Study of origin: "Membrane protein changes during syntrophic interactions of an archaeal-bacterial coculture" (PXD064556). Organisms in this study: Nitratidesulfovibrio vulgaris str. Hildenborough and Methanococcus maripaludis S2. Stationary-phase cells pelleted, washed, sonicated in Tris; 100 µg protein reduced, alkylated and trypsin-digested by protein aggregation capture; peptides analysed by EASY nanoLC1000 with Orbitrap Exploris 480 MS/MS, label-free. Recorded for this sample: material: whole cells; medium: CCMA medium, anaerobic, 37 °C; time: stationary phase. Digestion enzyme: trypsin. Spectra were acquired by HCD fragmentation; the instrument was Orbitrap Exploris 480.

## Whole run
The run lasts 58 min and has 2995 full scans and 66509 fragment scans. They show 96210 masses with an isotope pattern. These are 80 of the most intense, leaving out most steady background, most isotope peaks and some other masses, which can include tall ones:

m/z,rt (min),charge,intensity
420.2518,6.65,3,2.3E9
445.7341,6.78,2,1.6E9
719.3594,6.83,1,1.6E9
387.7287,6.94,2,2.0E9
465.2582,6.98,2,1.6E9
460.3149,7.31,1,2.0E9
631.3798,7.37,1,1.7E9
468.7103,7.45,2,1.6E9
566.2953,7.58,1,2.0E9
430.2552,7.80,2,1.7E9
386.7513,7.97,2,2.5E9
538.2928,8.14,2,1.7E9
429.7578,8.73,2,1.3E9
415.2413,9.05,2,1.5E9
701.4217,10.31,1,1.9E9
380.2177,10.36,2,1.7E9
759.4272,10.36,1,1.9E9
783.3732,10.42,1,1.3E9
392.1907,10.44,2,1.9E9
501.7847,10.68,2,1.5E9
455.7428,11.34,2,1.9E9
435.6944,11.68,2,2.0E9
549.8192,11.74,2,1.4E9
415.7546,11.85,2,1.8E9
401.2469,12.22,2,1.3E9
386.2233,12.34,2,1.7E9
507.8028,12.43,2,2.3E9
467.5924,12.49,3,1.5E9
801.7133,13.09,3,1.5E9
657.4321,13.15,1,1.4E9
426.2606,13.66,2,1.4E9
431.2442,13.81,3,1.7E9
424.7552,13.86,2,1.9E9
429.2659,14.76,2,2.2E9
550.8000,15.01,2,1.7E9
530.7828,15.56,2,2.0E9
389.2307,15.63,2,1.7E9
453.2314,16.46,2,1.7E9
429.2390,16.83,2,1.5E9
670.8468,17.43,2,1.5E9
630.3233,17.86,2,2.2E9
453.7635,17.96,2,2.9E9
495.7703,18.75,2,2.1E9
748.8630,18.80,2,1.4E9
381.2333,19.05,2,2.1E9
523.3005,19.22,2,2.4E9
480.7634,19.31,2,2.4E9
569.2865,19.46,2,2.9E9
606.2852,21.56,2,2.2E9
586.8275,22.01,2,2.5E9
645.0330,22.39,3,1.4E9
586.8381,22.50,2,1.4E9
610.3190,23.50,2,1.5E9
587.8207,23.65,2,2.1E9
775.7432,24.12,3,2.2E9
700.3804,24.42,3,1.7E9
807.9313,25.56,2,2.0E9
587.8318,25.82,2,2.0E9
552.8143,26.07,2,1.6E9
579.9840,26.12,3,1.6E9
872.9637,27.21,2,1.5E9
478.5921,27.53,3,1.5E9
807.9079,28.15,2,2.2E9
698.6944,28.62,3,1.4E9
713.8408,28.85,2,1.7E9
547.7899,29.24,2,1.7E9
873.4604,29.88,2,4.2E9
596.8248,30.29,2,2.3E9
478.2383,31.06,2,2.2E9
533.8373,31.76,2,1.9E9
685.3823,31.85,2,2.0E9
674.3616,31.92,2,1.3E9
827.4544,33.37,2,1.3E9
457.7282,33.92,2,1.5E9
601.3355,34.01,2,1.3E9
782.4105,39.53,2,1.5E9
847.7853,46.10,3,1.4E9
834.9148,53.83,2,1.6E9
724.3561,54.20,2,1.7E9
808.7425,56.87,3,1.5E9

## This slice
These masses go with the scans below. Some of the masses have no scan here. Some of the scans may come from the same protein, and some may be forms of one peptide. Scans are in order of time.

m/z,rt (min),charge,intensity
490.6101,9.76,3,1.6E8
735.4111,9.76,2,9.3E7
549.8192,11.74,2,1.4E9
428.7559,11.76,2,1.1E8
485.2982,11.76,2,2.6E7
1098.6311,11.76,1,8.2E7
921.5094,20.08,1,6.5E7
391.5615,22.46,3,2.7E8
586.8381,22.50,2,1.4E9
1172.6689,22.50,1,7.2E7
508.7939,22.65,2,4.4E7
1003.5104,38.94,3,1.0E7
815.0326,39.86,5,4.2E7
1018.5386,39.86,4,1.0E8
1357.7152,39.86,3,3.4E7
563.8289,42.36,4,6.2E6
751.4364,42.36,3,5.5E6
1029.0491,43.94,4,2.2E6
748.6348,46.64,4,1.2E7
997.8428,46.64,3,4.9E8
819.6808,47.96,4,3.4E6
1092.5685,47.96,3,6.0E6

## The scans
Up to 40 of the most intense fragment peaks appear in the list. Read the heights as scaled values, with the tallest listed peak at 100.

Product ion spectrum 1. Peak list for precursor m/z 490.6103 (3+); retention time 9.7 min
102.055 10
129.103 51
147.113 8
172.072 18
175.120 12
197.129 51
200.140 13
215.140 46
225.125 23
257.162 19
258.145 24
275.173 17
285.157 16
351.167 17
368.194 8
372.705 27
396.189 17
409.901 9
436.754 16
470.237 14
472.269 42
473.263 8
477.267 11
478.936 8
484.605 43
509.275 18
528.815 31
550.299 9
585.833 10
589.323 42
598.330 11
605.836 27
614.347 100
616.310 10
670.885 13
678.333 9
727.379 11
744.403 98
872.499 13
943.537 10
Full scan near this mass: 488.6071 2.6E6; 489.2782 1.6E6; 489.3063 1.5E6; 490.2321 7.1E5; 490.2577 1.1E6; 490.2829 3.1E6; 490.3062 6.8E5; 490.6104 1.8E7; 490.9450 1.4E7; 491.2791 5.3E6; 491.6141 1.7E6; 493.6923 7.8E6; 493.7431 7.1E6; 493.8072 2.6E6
Fragment ions:
147.113 y1
275.173 y2
744.403 y6
372.705 y6(2+)
872.499 y7
436.754 y7(2+)
943.537 y8
472.269 y8(2+)
528.815 y9(2+)
585.833 y10(2+)
614.347 y11(2+)
409.901 y11(3+)
670.885 y12(2+)
129.103 y1-H2O
257.162 y2-H2O
258.145 y2-NH3
727.379 y6-NH3
605.836 y11-NH3(2+)
225.125 b2-H2O
396.189 b4-H2O
509.275 b5-H2O
589.323 b11-H2O(2+)
102.055 a1
215.140 a2
484.605 p-H2O(3+)
172.072 internal GN
200.140 internal AK
285.157 internal LGN
470.237 internal PTRD
Candidate sequences:
1) ELGNLAKPTRDQK [very high, 99%]

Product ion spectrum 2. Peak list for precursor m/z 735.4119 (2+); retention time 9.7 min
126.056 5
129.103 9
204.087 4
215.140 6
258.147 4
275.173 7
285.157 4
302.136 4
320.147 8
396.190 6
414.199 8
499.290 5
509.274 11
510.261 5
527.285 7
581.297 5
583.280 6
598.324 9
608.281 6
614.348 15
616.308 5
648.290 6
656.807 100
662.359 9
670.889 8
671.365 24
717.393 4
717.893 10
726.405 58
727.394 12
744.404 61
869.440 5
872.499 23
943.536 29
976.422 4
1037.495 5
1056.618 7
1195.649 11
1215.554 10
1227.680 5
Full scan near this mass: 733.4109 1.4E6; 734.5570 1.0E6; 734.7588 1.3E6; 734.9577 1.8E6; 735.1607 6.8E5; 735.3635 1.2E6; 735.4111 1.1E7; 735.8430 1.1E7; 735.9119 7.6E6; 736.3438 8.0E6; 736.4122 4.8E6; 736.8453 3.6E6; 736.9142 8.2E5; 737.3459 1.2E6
Same neutral mass as scan 1, in a different charge state and at about the same time. Shared peaks include that scan's y2, y6, y7, y8, y11(2+) and y12(2+).
Fragment ions:
275.173 y2
744.404 y6
872.499 y7
943.536 y8
1056.618 y9
1227.680 y11
614.348 y11(2+)
670.889 y12(2+)
414.199 b4
527.285 b5
598.324 b6
1195.649 b11
662.359 b12(2+)
129.103 y1-H2O
258.147 y2-NH3
396.190 b4-H2O
509.274 b5-H2O
510.261 b5-NH3
581.297 b6-NH3
215.140 a2
499.290 a5
285.157 internal LGN
Candidate sequences:
1) ELGNLAKPTRDQK [very high, 99%]

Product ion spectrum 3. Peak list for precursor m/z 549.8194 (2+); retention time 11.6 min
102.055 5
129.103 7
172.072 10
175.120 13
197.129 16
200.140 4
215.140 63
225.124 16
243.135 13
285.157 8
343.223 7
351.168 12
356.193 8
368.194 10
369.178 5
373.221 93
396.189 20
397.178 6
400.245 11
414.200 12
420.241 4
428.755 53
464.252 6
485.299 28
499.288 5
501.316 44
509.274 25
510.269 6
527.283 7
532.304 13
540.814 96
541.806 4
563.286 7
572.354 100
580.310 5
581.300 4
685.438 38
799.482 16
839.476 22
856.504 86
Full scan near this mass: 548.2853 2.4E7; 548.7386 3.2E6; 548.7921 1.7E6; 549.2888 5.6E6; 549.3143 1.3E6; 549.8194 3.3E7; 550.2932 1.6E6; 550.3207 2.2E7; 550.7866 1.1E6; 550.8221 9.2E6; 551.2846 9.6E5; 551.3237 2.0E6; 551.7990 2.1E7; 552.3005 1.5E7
Against scan 1, this peptide measures about 371.18 Da lighter. Moved by the same mass, divided by the ion's charge: that scan's y6 to 373.221 (y3 here), y7 to 501.316 (y4 here), y8 to 572.354 (y5 here), y9(2+) to 343.223 (y6(2+) here), y10(2+) to 400.245 (y7(2+) here).
Fragment ions:
175.120 y1
373.221 y3
501.316 y4
572.354 y5
685.438 y6
343.223 y6(2+)
799.482 y7
400.245 y7(2+)
856.504 y8
428.755 y8(2+)
485.299 y9(2+)
243.135 b2
414.200 b4
527.283 b5
356.193 y3-NH3
839.476 y8-NH3
420.241 y8-NH3(2+)
225.124 b2-H2O
396.189 b4-H2O
509.274 b5-H2O
580.310 b6-H2O
581.300 b6-NH3
102.055 a1
215.140 a2
499.288 a5
540.814 p-H2O(2+)
172.072 internal GN
200.140 internal AK
285.157 internal LGN
Candidate sequences:
1) ELGNLAKPTR [very high, 99%]

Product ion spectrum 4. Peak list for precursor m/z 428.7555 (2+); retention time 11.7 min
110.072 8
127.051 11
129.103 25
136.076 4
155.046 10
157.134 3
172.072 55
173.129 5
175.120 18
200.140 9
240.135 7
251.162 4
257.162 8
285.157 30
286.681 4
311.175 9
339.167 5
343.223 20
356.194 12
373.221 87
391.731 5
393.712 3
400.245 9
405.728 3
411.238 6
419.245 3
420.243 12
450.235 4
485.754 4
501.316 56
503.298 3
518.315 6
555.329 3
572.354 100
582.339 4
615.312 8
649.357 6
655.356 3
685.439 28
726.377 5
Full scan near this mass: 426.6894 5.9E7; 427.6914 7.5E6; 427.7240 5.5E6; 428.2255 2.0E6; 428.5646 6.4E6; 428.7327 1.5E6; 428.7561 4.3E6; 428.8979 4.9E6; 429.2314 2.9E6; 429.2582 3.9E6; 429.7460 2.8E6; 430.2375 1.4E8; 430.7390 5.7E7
Relative to scan 3, this peptide measures about 242.13 Da lighter. The two peak together, so the shorter may have broken off the longer in the ion source. Recurring here: that scan's y1, y3, y4, y5, y6, y6(2+) and y7(2+). Moved by the same mass: that scan's b4 to 172.072 (b2 here), b5 to 285.157 (b3 here).
Fragment ions:
175.120 y1
373.221 y3
501.316 y4
251.162 y4(2+)
572.354 y5
286.681 y5(2+)
685.439 y6
343.223 y6(2+)
400.245 y7(2+)
172.072 b2
285.157 b3
356.194 b4
555.329 y5-NH3
391.731 y7-NH3(2+)
155.046 b2-NH3
339.167 b4-NH3
257.162 a3
420.243 p-NH3(2+)
200.140 internal AK
Candidate sequences:
1) GNLAKPTR [very high, 99%]

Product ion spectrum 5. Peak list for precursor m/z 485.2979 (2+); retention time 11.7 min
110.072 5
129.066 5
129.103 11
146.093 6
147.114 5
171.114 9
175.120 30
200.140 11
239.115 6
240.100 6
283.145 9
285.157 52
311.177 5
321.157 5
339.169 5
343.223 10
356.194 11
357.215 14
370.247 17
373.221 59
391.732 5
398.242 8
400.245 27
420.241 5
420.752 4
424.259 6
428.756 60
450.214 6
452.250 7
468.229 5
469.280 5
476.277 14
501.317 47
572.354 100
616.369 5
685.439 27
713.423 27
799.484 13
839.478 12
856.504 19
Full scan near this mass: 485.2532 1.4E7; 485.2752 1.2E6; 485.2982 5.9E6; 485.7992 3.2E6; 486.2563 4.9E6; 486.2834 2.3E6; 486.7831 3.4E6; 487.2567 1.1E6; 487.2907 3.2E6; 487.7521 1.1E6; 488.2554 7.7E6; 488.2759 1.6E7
Compared with scan 4, this peptide measures about 113.08 Da heavier. The two peak together, so the shorter may have broken off the longer in the ion source. Shared peaks include that scan's y1, y3, y4, y5, y6, y6(2+) and y7(2+). Shifted by that mass: that scan's b2 to 285.157 (b3 here), b3 to 398.242 (b4 here), b4 to 469.280 (b5 here).
Fragment ions:
175.120 y1
373.221 y3
501.317 y4
572.354 y5
685.439 y6
343.223 y6(2+)
799.484 y7
400.245 y7(2+)
856.504 y8
428.756 y8(2+)
171.114 b2
285.157 b3
398.242 b4
469.280 b5
356.194 y3-NH3
391.732 y7-NH3(2+)
839.478 y8-NH3
420.241 y8-NH3(2+)
452.250 b5-NH3
370.247 a4
200.140 internal AK
Candidate sequences:
1) LGNLAKPTR [very high, 99%]

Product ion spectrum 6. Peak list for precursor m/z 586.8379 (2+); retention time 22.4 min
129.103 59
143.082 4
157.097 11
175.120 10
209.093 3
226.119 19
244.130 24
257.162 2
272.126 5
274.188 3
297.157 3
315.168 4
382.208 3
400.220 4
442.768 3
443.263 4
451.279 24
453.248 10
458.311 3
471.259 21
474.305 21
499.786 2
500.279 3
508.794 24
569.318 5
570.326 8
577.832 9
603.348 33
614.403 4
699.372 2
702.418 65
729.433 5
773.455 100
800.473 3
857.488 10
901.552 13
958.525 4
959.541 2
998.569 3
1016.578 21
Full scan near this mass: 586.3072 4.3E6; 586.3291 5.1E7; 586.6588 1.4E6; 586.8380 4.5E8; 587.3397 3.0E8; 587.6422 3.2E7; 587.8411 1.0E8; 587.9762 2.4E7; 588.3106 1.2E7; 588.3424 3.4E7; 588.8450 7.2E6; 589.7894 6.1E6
Fragment ions:
175.120 y1
274.188 y2
474.305 y4
603.348 y5
702.418 y6
773.455 y7
901.552 y8
451.279 y8(2+)
1016.578 y9
508.794 y9(2+)
157.097 b2
272.126 b3
400.220 b4
471.259 b5
570.326 b6
699.372 b7
499.786 b10(2+)
257.162 y2-NH3
442.768 y8-NH3(2+)
500.279 y9-NH3(2+)
382.208 b4-H2O
453.248 b5-H2O
129.103 a2
244.130 a3
443.263 a5
577.832 p-H2O(2+)
315.168 internal DKA
Candidate sequences:
1) GVDKAVESLVR [very high, 99%]

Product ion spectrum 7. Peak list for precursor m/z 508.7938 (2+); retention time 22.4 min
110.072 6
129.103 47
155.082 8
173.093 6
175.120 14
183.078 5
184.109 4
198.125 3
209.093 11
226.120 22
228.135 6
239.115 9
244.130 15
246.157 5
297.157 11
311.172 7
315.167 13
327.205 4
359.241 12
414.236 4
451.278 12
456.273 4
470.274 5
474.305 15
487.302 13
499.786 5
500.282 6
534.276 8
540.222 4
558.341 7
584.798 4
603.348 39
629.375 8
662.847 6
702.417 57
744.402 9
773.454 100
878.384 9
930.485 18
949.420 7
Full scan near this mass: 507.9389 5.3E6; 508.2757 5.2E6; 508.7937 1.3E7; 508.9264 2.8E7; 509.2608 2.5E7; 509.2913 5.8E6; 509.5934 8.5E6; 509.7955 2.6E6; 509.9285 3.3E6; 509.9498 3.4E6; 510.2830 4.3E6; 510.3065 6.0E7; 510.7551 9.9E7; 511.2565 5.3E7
Against scan 6, this peptide measures about 156.09 Da lighter. Shared peaks include that scan's y1, y4, y5, y6, y7 and y8(2+). Shifted by that mass: that scan's b4 to 244.130 (b2 here), b5 to 315.167 (b3 here), b6 to 414.236 (b4 here).
Fragment ions:
175.120 y1
474.305 y4
603.348 y5
702.417 y6
773.454 y7
451.278 y8(2+)
244.130 b2
315.167 b3
414.236 b4
226.120 b2-H2O
297.157 b3-H2O
499.786 p-H2O(2+)
500.282 p-NH3(2+)
Candidate sequences:
1) DKAVESLVR [very high, 99%]

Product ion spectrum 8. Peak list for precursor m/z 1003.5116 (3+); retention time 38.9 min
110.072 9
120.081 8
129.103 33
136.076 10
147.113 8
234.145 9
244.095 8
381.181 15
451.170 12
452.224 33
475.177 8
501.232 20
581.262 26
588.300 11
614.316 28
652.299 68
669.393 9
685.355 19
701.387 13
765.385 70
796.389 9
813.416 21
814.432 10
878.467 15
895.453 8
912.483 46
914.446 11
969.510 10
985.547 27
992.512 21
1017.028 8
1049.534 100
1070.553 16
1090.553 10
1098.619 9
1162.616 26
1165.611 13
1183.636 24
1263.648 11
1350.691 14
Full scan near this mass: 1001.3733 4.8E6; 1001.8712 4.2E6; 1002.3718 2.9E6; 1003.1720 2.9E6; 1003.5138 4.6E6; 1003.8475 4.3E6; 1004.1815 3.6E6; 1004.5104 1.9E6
Fragment ions:
147.113 y1
234.145 y2
381.181 y3
452.224 y4
581.262 y5
652.299 y6
765.385 y7
878.467 y8
992.512 y9
1049.534 y10
1162.616 y11
1350.691 y13
244.095 b2
501.232 b4
614.316 b5
685.355 b6
813.416 b7
912.483 b8
969.510 b9
1070.553 b10
1183.636 b11
129.103 y1-H2O
588.300 y6-CH4SO
701.387 y7-CH4SO
1098.619 y11-CH4SO
796.389 b7-NH3
895.453 b8-NH3
914.446 b18-H2O(2+)
Candidate sequences:
1) DQKEIAQVGTISANSDSTIGNIIAEAM(+15.99)SK picked at isotope +1 [high, 95%]

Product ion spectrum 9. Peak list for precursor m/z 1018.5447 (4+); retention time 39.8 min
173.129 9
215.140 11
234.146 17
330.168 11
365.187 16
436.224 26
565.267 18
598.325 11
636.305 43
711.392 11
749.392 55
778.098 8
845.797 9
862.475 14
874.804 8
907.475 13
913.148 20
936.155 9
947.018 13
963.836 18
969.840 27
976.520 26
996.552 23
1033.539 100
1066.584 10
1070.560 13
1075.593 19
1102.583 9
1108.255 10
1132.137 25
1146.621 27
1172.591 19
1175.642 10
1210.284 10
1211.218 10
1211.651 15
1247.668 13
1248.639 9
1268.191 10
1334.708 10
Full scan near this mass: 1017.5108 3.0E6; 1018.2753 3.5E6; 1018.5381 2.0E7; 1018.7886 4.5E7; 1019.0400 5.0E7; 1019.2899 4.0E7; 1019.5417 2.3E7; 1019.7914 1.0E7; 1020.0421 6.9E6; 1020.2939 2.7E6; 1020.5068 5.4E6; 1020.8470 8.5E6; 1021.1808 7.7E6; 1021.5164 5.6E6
Fragment ions:
234.146 y2
365.187 y3
436.224 y4
565.267 y5
636.305 y6
749.392 y7
862.475 y8
976.520 y9
1033.539 y10
1146.621 y11
1247.668 y12
1334.708 y13
598.325 b6
947.018 b17(2+)
996.552 b18(2+)
1075.593 b20(2+)
1132.137 b21(2+)
1175.642 b22(2+)
1268.191 b24(2+)
845.797 b24(3+)
874.804 b25(3+)
913.148 b26(3+)
1070.560 b31(3+)
1108.255 b32(3+)
1066.584 b20-H2O(2+)
215.140 a2
Candidate sequences:
1) ELGNLAKPTRDQKEIAQVGTISANSDSTIGNIIAEAMSK [high, 90%]

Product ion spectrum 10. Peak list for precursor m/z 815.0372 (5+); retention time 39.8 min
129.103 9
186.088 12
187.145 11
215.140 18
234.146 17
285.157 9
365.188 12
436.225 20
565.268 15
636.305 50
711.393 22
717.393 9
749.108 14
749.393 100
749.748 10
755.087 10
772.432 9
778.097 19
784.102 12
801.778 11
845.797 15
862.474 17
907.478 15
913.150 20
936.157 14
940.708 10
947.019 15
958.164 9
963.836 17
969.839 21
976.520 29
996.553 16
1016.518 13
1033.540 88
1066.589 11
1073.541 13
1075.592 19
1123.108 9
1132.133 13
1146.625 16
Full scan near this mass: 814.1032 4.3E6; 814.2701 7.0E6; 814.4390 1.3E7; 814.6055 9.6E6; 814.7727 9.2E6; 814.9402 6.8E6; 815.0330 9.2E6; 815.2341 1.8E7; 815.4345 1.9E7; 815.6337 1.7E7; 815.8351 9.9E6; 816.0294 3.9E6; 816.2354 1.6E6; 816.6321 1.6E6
The same neutral mass as scan 9, in a different charge state and at about the same time. Shared peaks include that scan's y4, y5, y6, y7, y8, y9, y10 and y11.
Fragment ions:
234.146 y2
365.188 y3
436.225 y4
565.268 y5
636.305 y6
749.393 y7
862.474 y8
976.520 y9
1033.540 y10
1146.625 y11
947.019 b17(2+)
996.553 b18(2+)
1075.592 b20(2+)
717.393 b20(3+)
1132.133 b21(2+)
755.087 b21(3+)
784.102 b22(3+)
845.797 b24(3+)
913.150 b26(3+)
129.103 y1-H2O
1016.518 y10-NH3
1066.589 b20-H2O(2+)
215.140 a2
186.088 internal AN
285.157 internal LGN
Candidate sequences:
1) ELGNLAKPTRDQKEIAQVGTISANSDSTIGNIIAEAMSK [high, 90%]

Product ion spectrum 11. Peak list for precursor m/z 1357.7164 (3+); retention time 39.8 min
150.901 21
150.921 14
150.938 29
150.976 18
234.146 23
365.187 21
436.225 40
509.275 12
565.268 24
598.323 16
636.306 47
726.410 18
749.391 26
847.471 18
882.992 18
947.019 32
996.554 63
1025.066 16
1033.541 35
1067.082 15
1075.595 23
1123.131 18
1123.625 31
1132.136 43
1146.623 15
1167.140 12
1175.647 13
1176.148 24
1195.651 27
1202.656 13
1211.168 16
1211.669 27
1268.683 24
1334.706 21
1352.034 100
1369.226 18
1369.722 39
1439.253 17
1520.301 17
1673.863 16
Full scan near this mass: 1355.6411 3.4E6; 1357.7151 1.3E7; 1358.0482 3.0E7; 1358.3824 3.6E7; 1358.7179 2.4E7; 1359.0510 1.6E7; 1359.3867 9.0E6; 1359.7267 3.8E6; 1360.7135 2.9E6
The same neutral mass as scan 10, in a different charge state and at about the same time. Recurring here: scan 10's y2, y3, y4, y5, y6, y7, y10 and y11.
Fragment ions:
234.146 y2
365.187 y3
436.225 y4
565.268 y5
636.306 y6
749.391 y7
1033.541 y10
1146.623 y11
1334.706 y13
598.323 b6
1195.651 b11
847.471 b15(2+)
882.992 b16(2+)
947.019 b17(2+)
996.554 b18(2+)
1025.066 b19(2+)
1075.595 b20(2+)
1132.136 b21(2+)
1175.647 b22(2+)
1211.168 b23(2+)
1369.226 b26(2+)
509.275 b5-H2O
1067.082 b20-NH3(2+)
1123.131 b21-H2O(2+)
1123.625 b21-NH3(2+)
1167.140 b22-NH3(2+)
1202.656 b23-NH3(2+)
1352.034 p-NH3(3+)
1176.148 b22(2+) isotope
1211.669 b23(2+) isotope
1369.722 b26(2+) isotope
Candidate sequences:
1) ELGNLAKPTRDQKEIAQVGTISANSDSTIGNIIAEAMSK [very high, 99%]

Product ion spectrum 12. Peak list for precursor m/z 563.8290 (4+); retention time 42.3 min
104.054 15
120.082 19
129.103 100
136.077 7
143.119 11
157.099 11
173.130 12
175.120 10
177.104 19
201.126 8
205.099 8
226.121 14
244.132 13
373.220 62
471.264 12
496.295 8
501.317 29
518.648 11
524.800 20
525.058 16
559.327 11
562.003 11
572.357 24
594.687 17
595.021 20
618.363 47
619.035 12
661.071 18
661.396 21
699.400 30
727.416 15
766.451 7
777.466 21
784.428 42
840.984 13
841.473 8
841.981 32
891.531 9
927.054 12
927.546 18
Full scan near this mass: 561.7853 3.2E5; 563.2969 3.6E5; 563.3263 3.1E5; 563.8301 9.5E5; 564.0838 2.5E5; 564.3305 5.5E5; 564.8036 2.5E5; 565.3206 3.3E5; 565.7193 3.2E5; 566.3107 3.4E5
Compared with scan 6, the neutral mass is about 1079.63 Da heavier. The peaks in common include scan 6's b2, b5 and y1.
Fragment ions:
175.120 y1
373.220 y3
501.317 y4
572.357 y5
777.466 y14(2+)
518.648 y14(3+)
841.981 y15(2+)
891.531 y16(2+)
594.687 y16(3+)
927.054 y17(2+)
618.363 y17(3+)
661.071 y18(3+)
699.400 y19(3+)
157.099 b2
471.264 b5
727.416 b14(2+)
784.428 b15(2+)
840.984 b16(2+)
129.103 a2
244.132 a3
559.327 p-H2O(4+)
173.130 internal SL-CO
201.126 internal SL
595.021 y16(3+) isotope
Candidate sequences:
1) GVDKAVESLVRELGNLAKPTR [very high, 99%]

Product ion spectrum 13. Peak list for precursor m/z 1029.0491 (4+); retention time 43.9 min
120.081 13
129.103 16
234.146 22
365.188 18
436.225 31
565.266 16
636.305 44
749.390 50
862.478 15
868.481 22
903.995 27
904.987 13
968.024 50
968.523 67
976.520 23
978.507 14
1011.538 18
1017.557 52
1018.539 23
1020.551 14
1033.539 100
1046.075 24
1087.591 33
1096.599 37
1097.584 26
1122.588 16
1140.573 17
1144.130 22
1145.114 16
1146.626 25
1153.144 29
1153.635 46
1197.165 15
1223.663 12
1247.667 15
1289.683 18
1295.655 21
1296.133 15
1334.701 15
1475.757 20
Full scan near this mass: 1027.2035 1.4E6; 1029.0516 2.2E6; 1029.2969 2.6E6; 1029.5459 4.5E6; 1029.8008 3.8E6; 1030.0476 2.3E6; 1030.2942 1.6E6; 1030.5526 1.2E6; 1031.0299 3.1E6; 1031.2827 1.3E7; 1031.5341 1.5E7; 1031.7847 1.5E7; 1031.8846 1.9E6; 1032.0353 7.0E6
Fragment ions:
234.146 y2
365.188 y3
436.225 y4
565.266 y5
636.305 y6
749.390 y7
862.478 y8
976.520 y9
1033.539 y10
1146.626 y11
1247.667 y12
1334.701 y13
868.481 b15(2+)
903.995 b16(2+)
968.024 b17(2+)
1017.557 b18(2+)
1046.075 b19(2+)
1096.599 b20(2+)
1153.144 b21(2+)
129.103 y1-H2O
1087.591 b20-H2O(2+)
1144.130 b21-H2O(2+)
1223.663 b23-NH3(2+)
1475.757 b28-NH3(2+)
968.523 b17(2+) isotope
Candidate sequences:
1) ELGNLAKPTRDQK(+42.01)EIAQVGTISANSDSTIGNIIAEAMSK [low, 45%]
2) ELGNLAK(+42.01)PTRDQKEIAQVGTISANSDSTIGNIIAEAMSK [low, 40%]
The site of the modification is ambiguous.

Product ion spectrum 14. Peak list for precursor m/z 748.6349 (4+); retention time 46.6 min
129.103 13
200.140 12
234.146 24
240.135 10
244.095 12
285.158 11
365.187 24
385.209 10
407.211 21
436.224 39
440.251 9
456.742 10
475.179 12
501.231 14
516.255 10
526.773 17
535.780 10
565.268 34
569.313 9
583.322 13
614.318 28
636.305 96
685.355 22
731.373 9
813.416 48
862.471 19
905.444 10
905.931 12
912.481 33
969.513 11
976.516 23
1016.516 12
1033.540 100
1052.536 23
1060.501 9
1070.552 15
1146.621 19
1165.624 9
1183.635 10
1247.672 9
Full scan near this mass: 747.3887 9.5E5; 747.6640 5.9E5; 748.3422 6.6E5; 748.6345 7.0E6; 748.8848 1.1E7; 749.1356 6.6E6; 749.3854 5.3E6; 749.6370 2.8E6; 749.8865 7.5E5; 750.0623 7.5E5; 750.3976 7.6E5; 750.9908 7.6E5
Compared with scan 11, the neutral mass is about 1079.62 Da lighter. The peaks in common include scan 11's y2, y3, y4, y5, y6, y10 and y11. Shifted by that mass, divided by the ion's charge: that scan's b17(2+) to 407.211 (b7(2+) here), b18(2+) to 456.742 (b8(2+) here), b20(2+) to 535.780 (b10(2+) here).
Fragment ions:
234.146 y2
365.187 y3
436.224 y4
565.268 y5
636.305 y6
862.471 y8
976.516 y9
1033.540 y10
1146.621 y11
1247.672 y12
244.095 b2
501.231 b4
614.318 b5
685.355 b6
813.416 b7
407.211 b7(2+)
912.481 b8
456.742 b8(2+)
969.513 b9
1070.552 b10
535.780 b10(2+)
1183.635 b11
129.103 y1-H2O
731.373 y7-H2O
1016.516 y10-NH3
1052.536 b10-H2O
526.773 b10-H2O(2+)
1165.624 b11-H2O
583.322 b11-H2O(2+)
285.158 internal QVG
385.209 internal IAEA
Candidate sequences:
1) DQKEIAQVGTISANSDSTIGNIIAEAMSK [very high, 99%]

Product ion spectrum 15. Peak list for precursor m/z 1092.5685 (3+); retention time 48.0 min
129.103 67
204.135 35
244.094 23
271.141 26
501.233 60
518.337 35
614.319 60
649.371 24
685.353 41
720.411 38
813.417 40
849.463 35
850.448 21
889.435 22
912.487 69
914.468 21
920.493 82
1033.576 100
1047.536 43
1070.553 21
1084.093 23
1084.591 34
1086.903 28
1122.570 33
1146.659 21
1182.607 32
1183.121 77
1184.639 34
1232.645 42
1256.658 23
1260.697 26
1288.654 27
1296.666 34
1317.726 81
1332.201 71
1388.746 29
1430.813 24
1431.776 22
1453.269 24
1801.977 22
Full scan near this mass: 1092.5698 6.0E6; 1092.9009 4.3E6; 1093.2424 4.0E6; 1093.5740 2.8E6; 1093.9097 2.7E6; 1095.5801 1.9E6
Compared with scan 14, the neutral mass is about 284.17 Da heavier. The peaks in common include that scan's b2, b4, b5, b6, b7, b8 and b10. Shifted by that mass: that scan's y3 to 649.371 (y6 here), y4 to 720.411 (y7 here), y6 to 920.493 (y9 here), y8 to 1146.659 (y11 here), y9 to 1260.697 (y12 here).
Fragment ions:
204.135 y2
518.337 y5
649.371 y6
720.411 y7
849.463 y8
920.493 y9
1033.576 y10
1146.659 y11
1260.697 y12
1317.726 y13
1430.813 y14
1182.607 y24(2+)
244.094 b2
501.233 b4
614.319 b5
685.353 b6
813.417 b7
912.487 b8
1070.553 b10
129.103 y1-H2O
1086.903 p-NH3(3+)
Candidate sequences:
1) DQKEIAQVGTISANSDSTIGNIIAEAMSKVGK [very high, 99%]

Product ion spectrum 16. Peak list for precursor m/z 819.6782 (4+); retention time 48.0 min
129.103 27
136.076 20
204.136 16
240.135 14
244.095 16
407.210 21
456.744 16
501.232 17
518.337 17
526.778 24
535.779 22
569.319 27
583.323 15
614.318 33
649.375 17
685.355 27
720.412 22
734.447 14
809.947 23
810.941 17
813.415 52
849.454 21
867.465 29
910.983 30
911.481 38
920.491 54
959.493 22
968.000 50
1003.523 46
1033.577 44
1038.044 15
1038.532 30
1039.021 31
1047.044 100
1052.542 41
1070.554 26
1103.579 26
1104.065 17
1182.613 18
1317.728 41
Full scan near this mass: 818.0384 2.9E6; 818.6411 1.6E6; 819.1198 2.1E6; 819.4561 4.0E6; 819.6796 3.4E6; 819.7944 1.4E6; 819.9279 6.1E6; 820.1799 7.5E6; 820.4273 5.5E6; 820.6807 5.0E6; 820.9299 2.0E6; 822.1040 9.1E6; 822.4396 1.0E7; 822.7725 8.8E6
The same neutral mass as scan 15, at another charge and at about the same time. Shared peaks include scan 15's y5, y6, y7, y8, y9, y10, y13 and y24(2+).
Fragment ions:
204.136 y2
518.337 y5
649.375 y6
720.412 y7
849.454 y8
920.491 y9
1033.577 y10
1317.728 y13
809.947 y16(2+)
867.465 y17(2+)
910.983 y18(2+)
968.000 y19(2+)
1003.523 y20(2+)
1047.044 y21(2+)
1103.579 y22(2+)
1182.613 y24(2+)
244.095 b2
501.232 b4
614.318 b5
685.355 b6
813.415 b7
407.210 b7(2+)
456.744 b8(2+)
1070.554 b10
535.779 b10(2+)
129.103 y1-H2O
959.493 y19-NH3(2+)
1038.532 y21-NH3(2+)
1052.542 b10-H2O
526.778 b10-H2O(2+)
583.323 b11-H2O(2+)
911.481 y18(2+) isotope
Candidate sequences:
1) DQKEIAQVGTISANSDSTIGNIIAEAMSKVGK [very high, 99%]

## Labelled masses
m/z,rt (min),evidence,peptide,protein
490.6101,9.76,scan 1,ELGNLAKPTRDQK,groEL
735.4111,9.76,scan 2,ELGNLAKPTRDQK,groEL
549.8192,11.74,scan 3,ELGNLAKPTR,groEL
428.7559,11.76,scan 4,GNLAKPTR,groEL
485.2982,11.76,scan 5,LGNLAKPTR,groEL
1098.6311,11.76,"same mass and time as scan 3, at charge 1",ELGNLAKPTR,groEL
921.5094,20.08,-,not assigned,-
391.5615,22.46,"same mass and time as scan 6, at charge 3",GVDKAVESLVR,groEL
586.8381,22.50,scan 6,GVDKAVESLVR,groEL
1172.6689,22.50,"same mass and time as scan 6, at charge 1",GVDKAVESLVR,groEL
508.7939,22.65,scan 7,DKAVESLVR,groEL
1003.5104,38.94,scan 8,DQKEIAQVGTISANSDSTIGNIIAEAM(+15.99)SK picked at isotope +1,groEL
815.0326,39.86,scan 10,ELGNLAKPTRDQKEIAQVGTISANSDSTIGNIIAEAMSK,groEL
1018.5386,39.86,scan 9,ELGNLAKPTRDQKEIAQVGTISANSDSTIGNIIAEAMSK,groEL
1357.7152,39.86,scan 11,ELGNLAKPTRDQKEIAQVGTISANSDSTIGNIIAEAMSK,groEL
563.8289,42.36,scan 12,GVDKAVESLVRELGNLAKPTR,groEL
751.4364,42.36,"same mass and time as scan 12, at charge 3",GVDKAVESLVRELGNLAKPTR,groEL
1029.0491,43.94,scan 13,ELGNLAKPTRDQK(+42.01)EIAQVGTISANSDSTIGNIIAEAMSK (site uncertain),groEL
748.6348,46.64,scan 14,DQKEIAQVGTISANSDSTIGNIIAEAMSK,groEL
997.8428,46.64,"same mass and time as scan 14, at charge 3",DQKEIAQVGTISANSDSTIGNIIAEAMSK,groEL
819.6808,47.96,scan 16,DQKEIAQVGTISANSDSTIGNIIAEAMSKVGK,groEL
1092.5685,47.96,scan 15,DQKEIAQVGTISANSDSTIGNIIAEAMSKVGK,groEL

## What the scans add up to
- Scans 1, 2, 3, 4, 5, 6, 7, 8, 9, 10, 11, 12, 13, 14, 15 and 16: 10 peptides of Chaperonin GroEL (groEL, Q72AL6, Nitratidesulfovibrio vulgaris). These scans cover residues 119-171 of its 547 residues.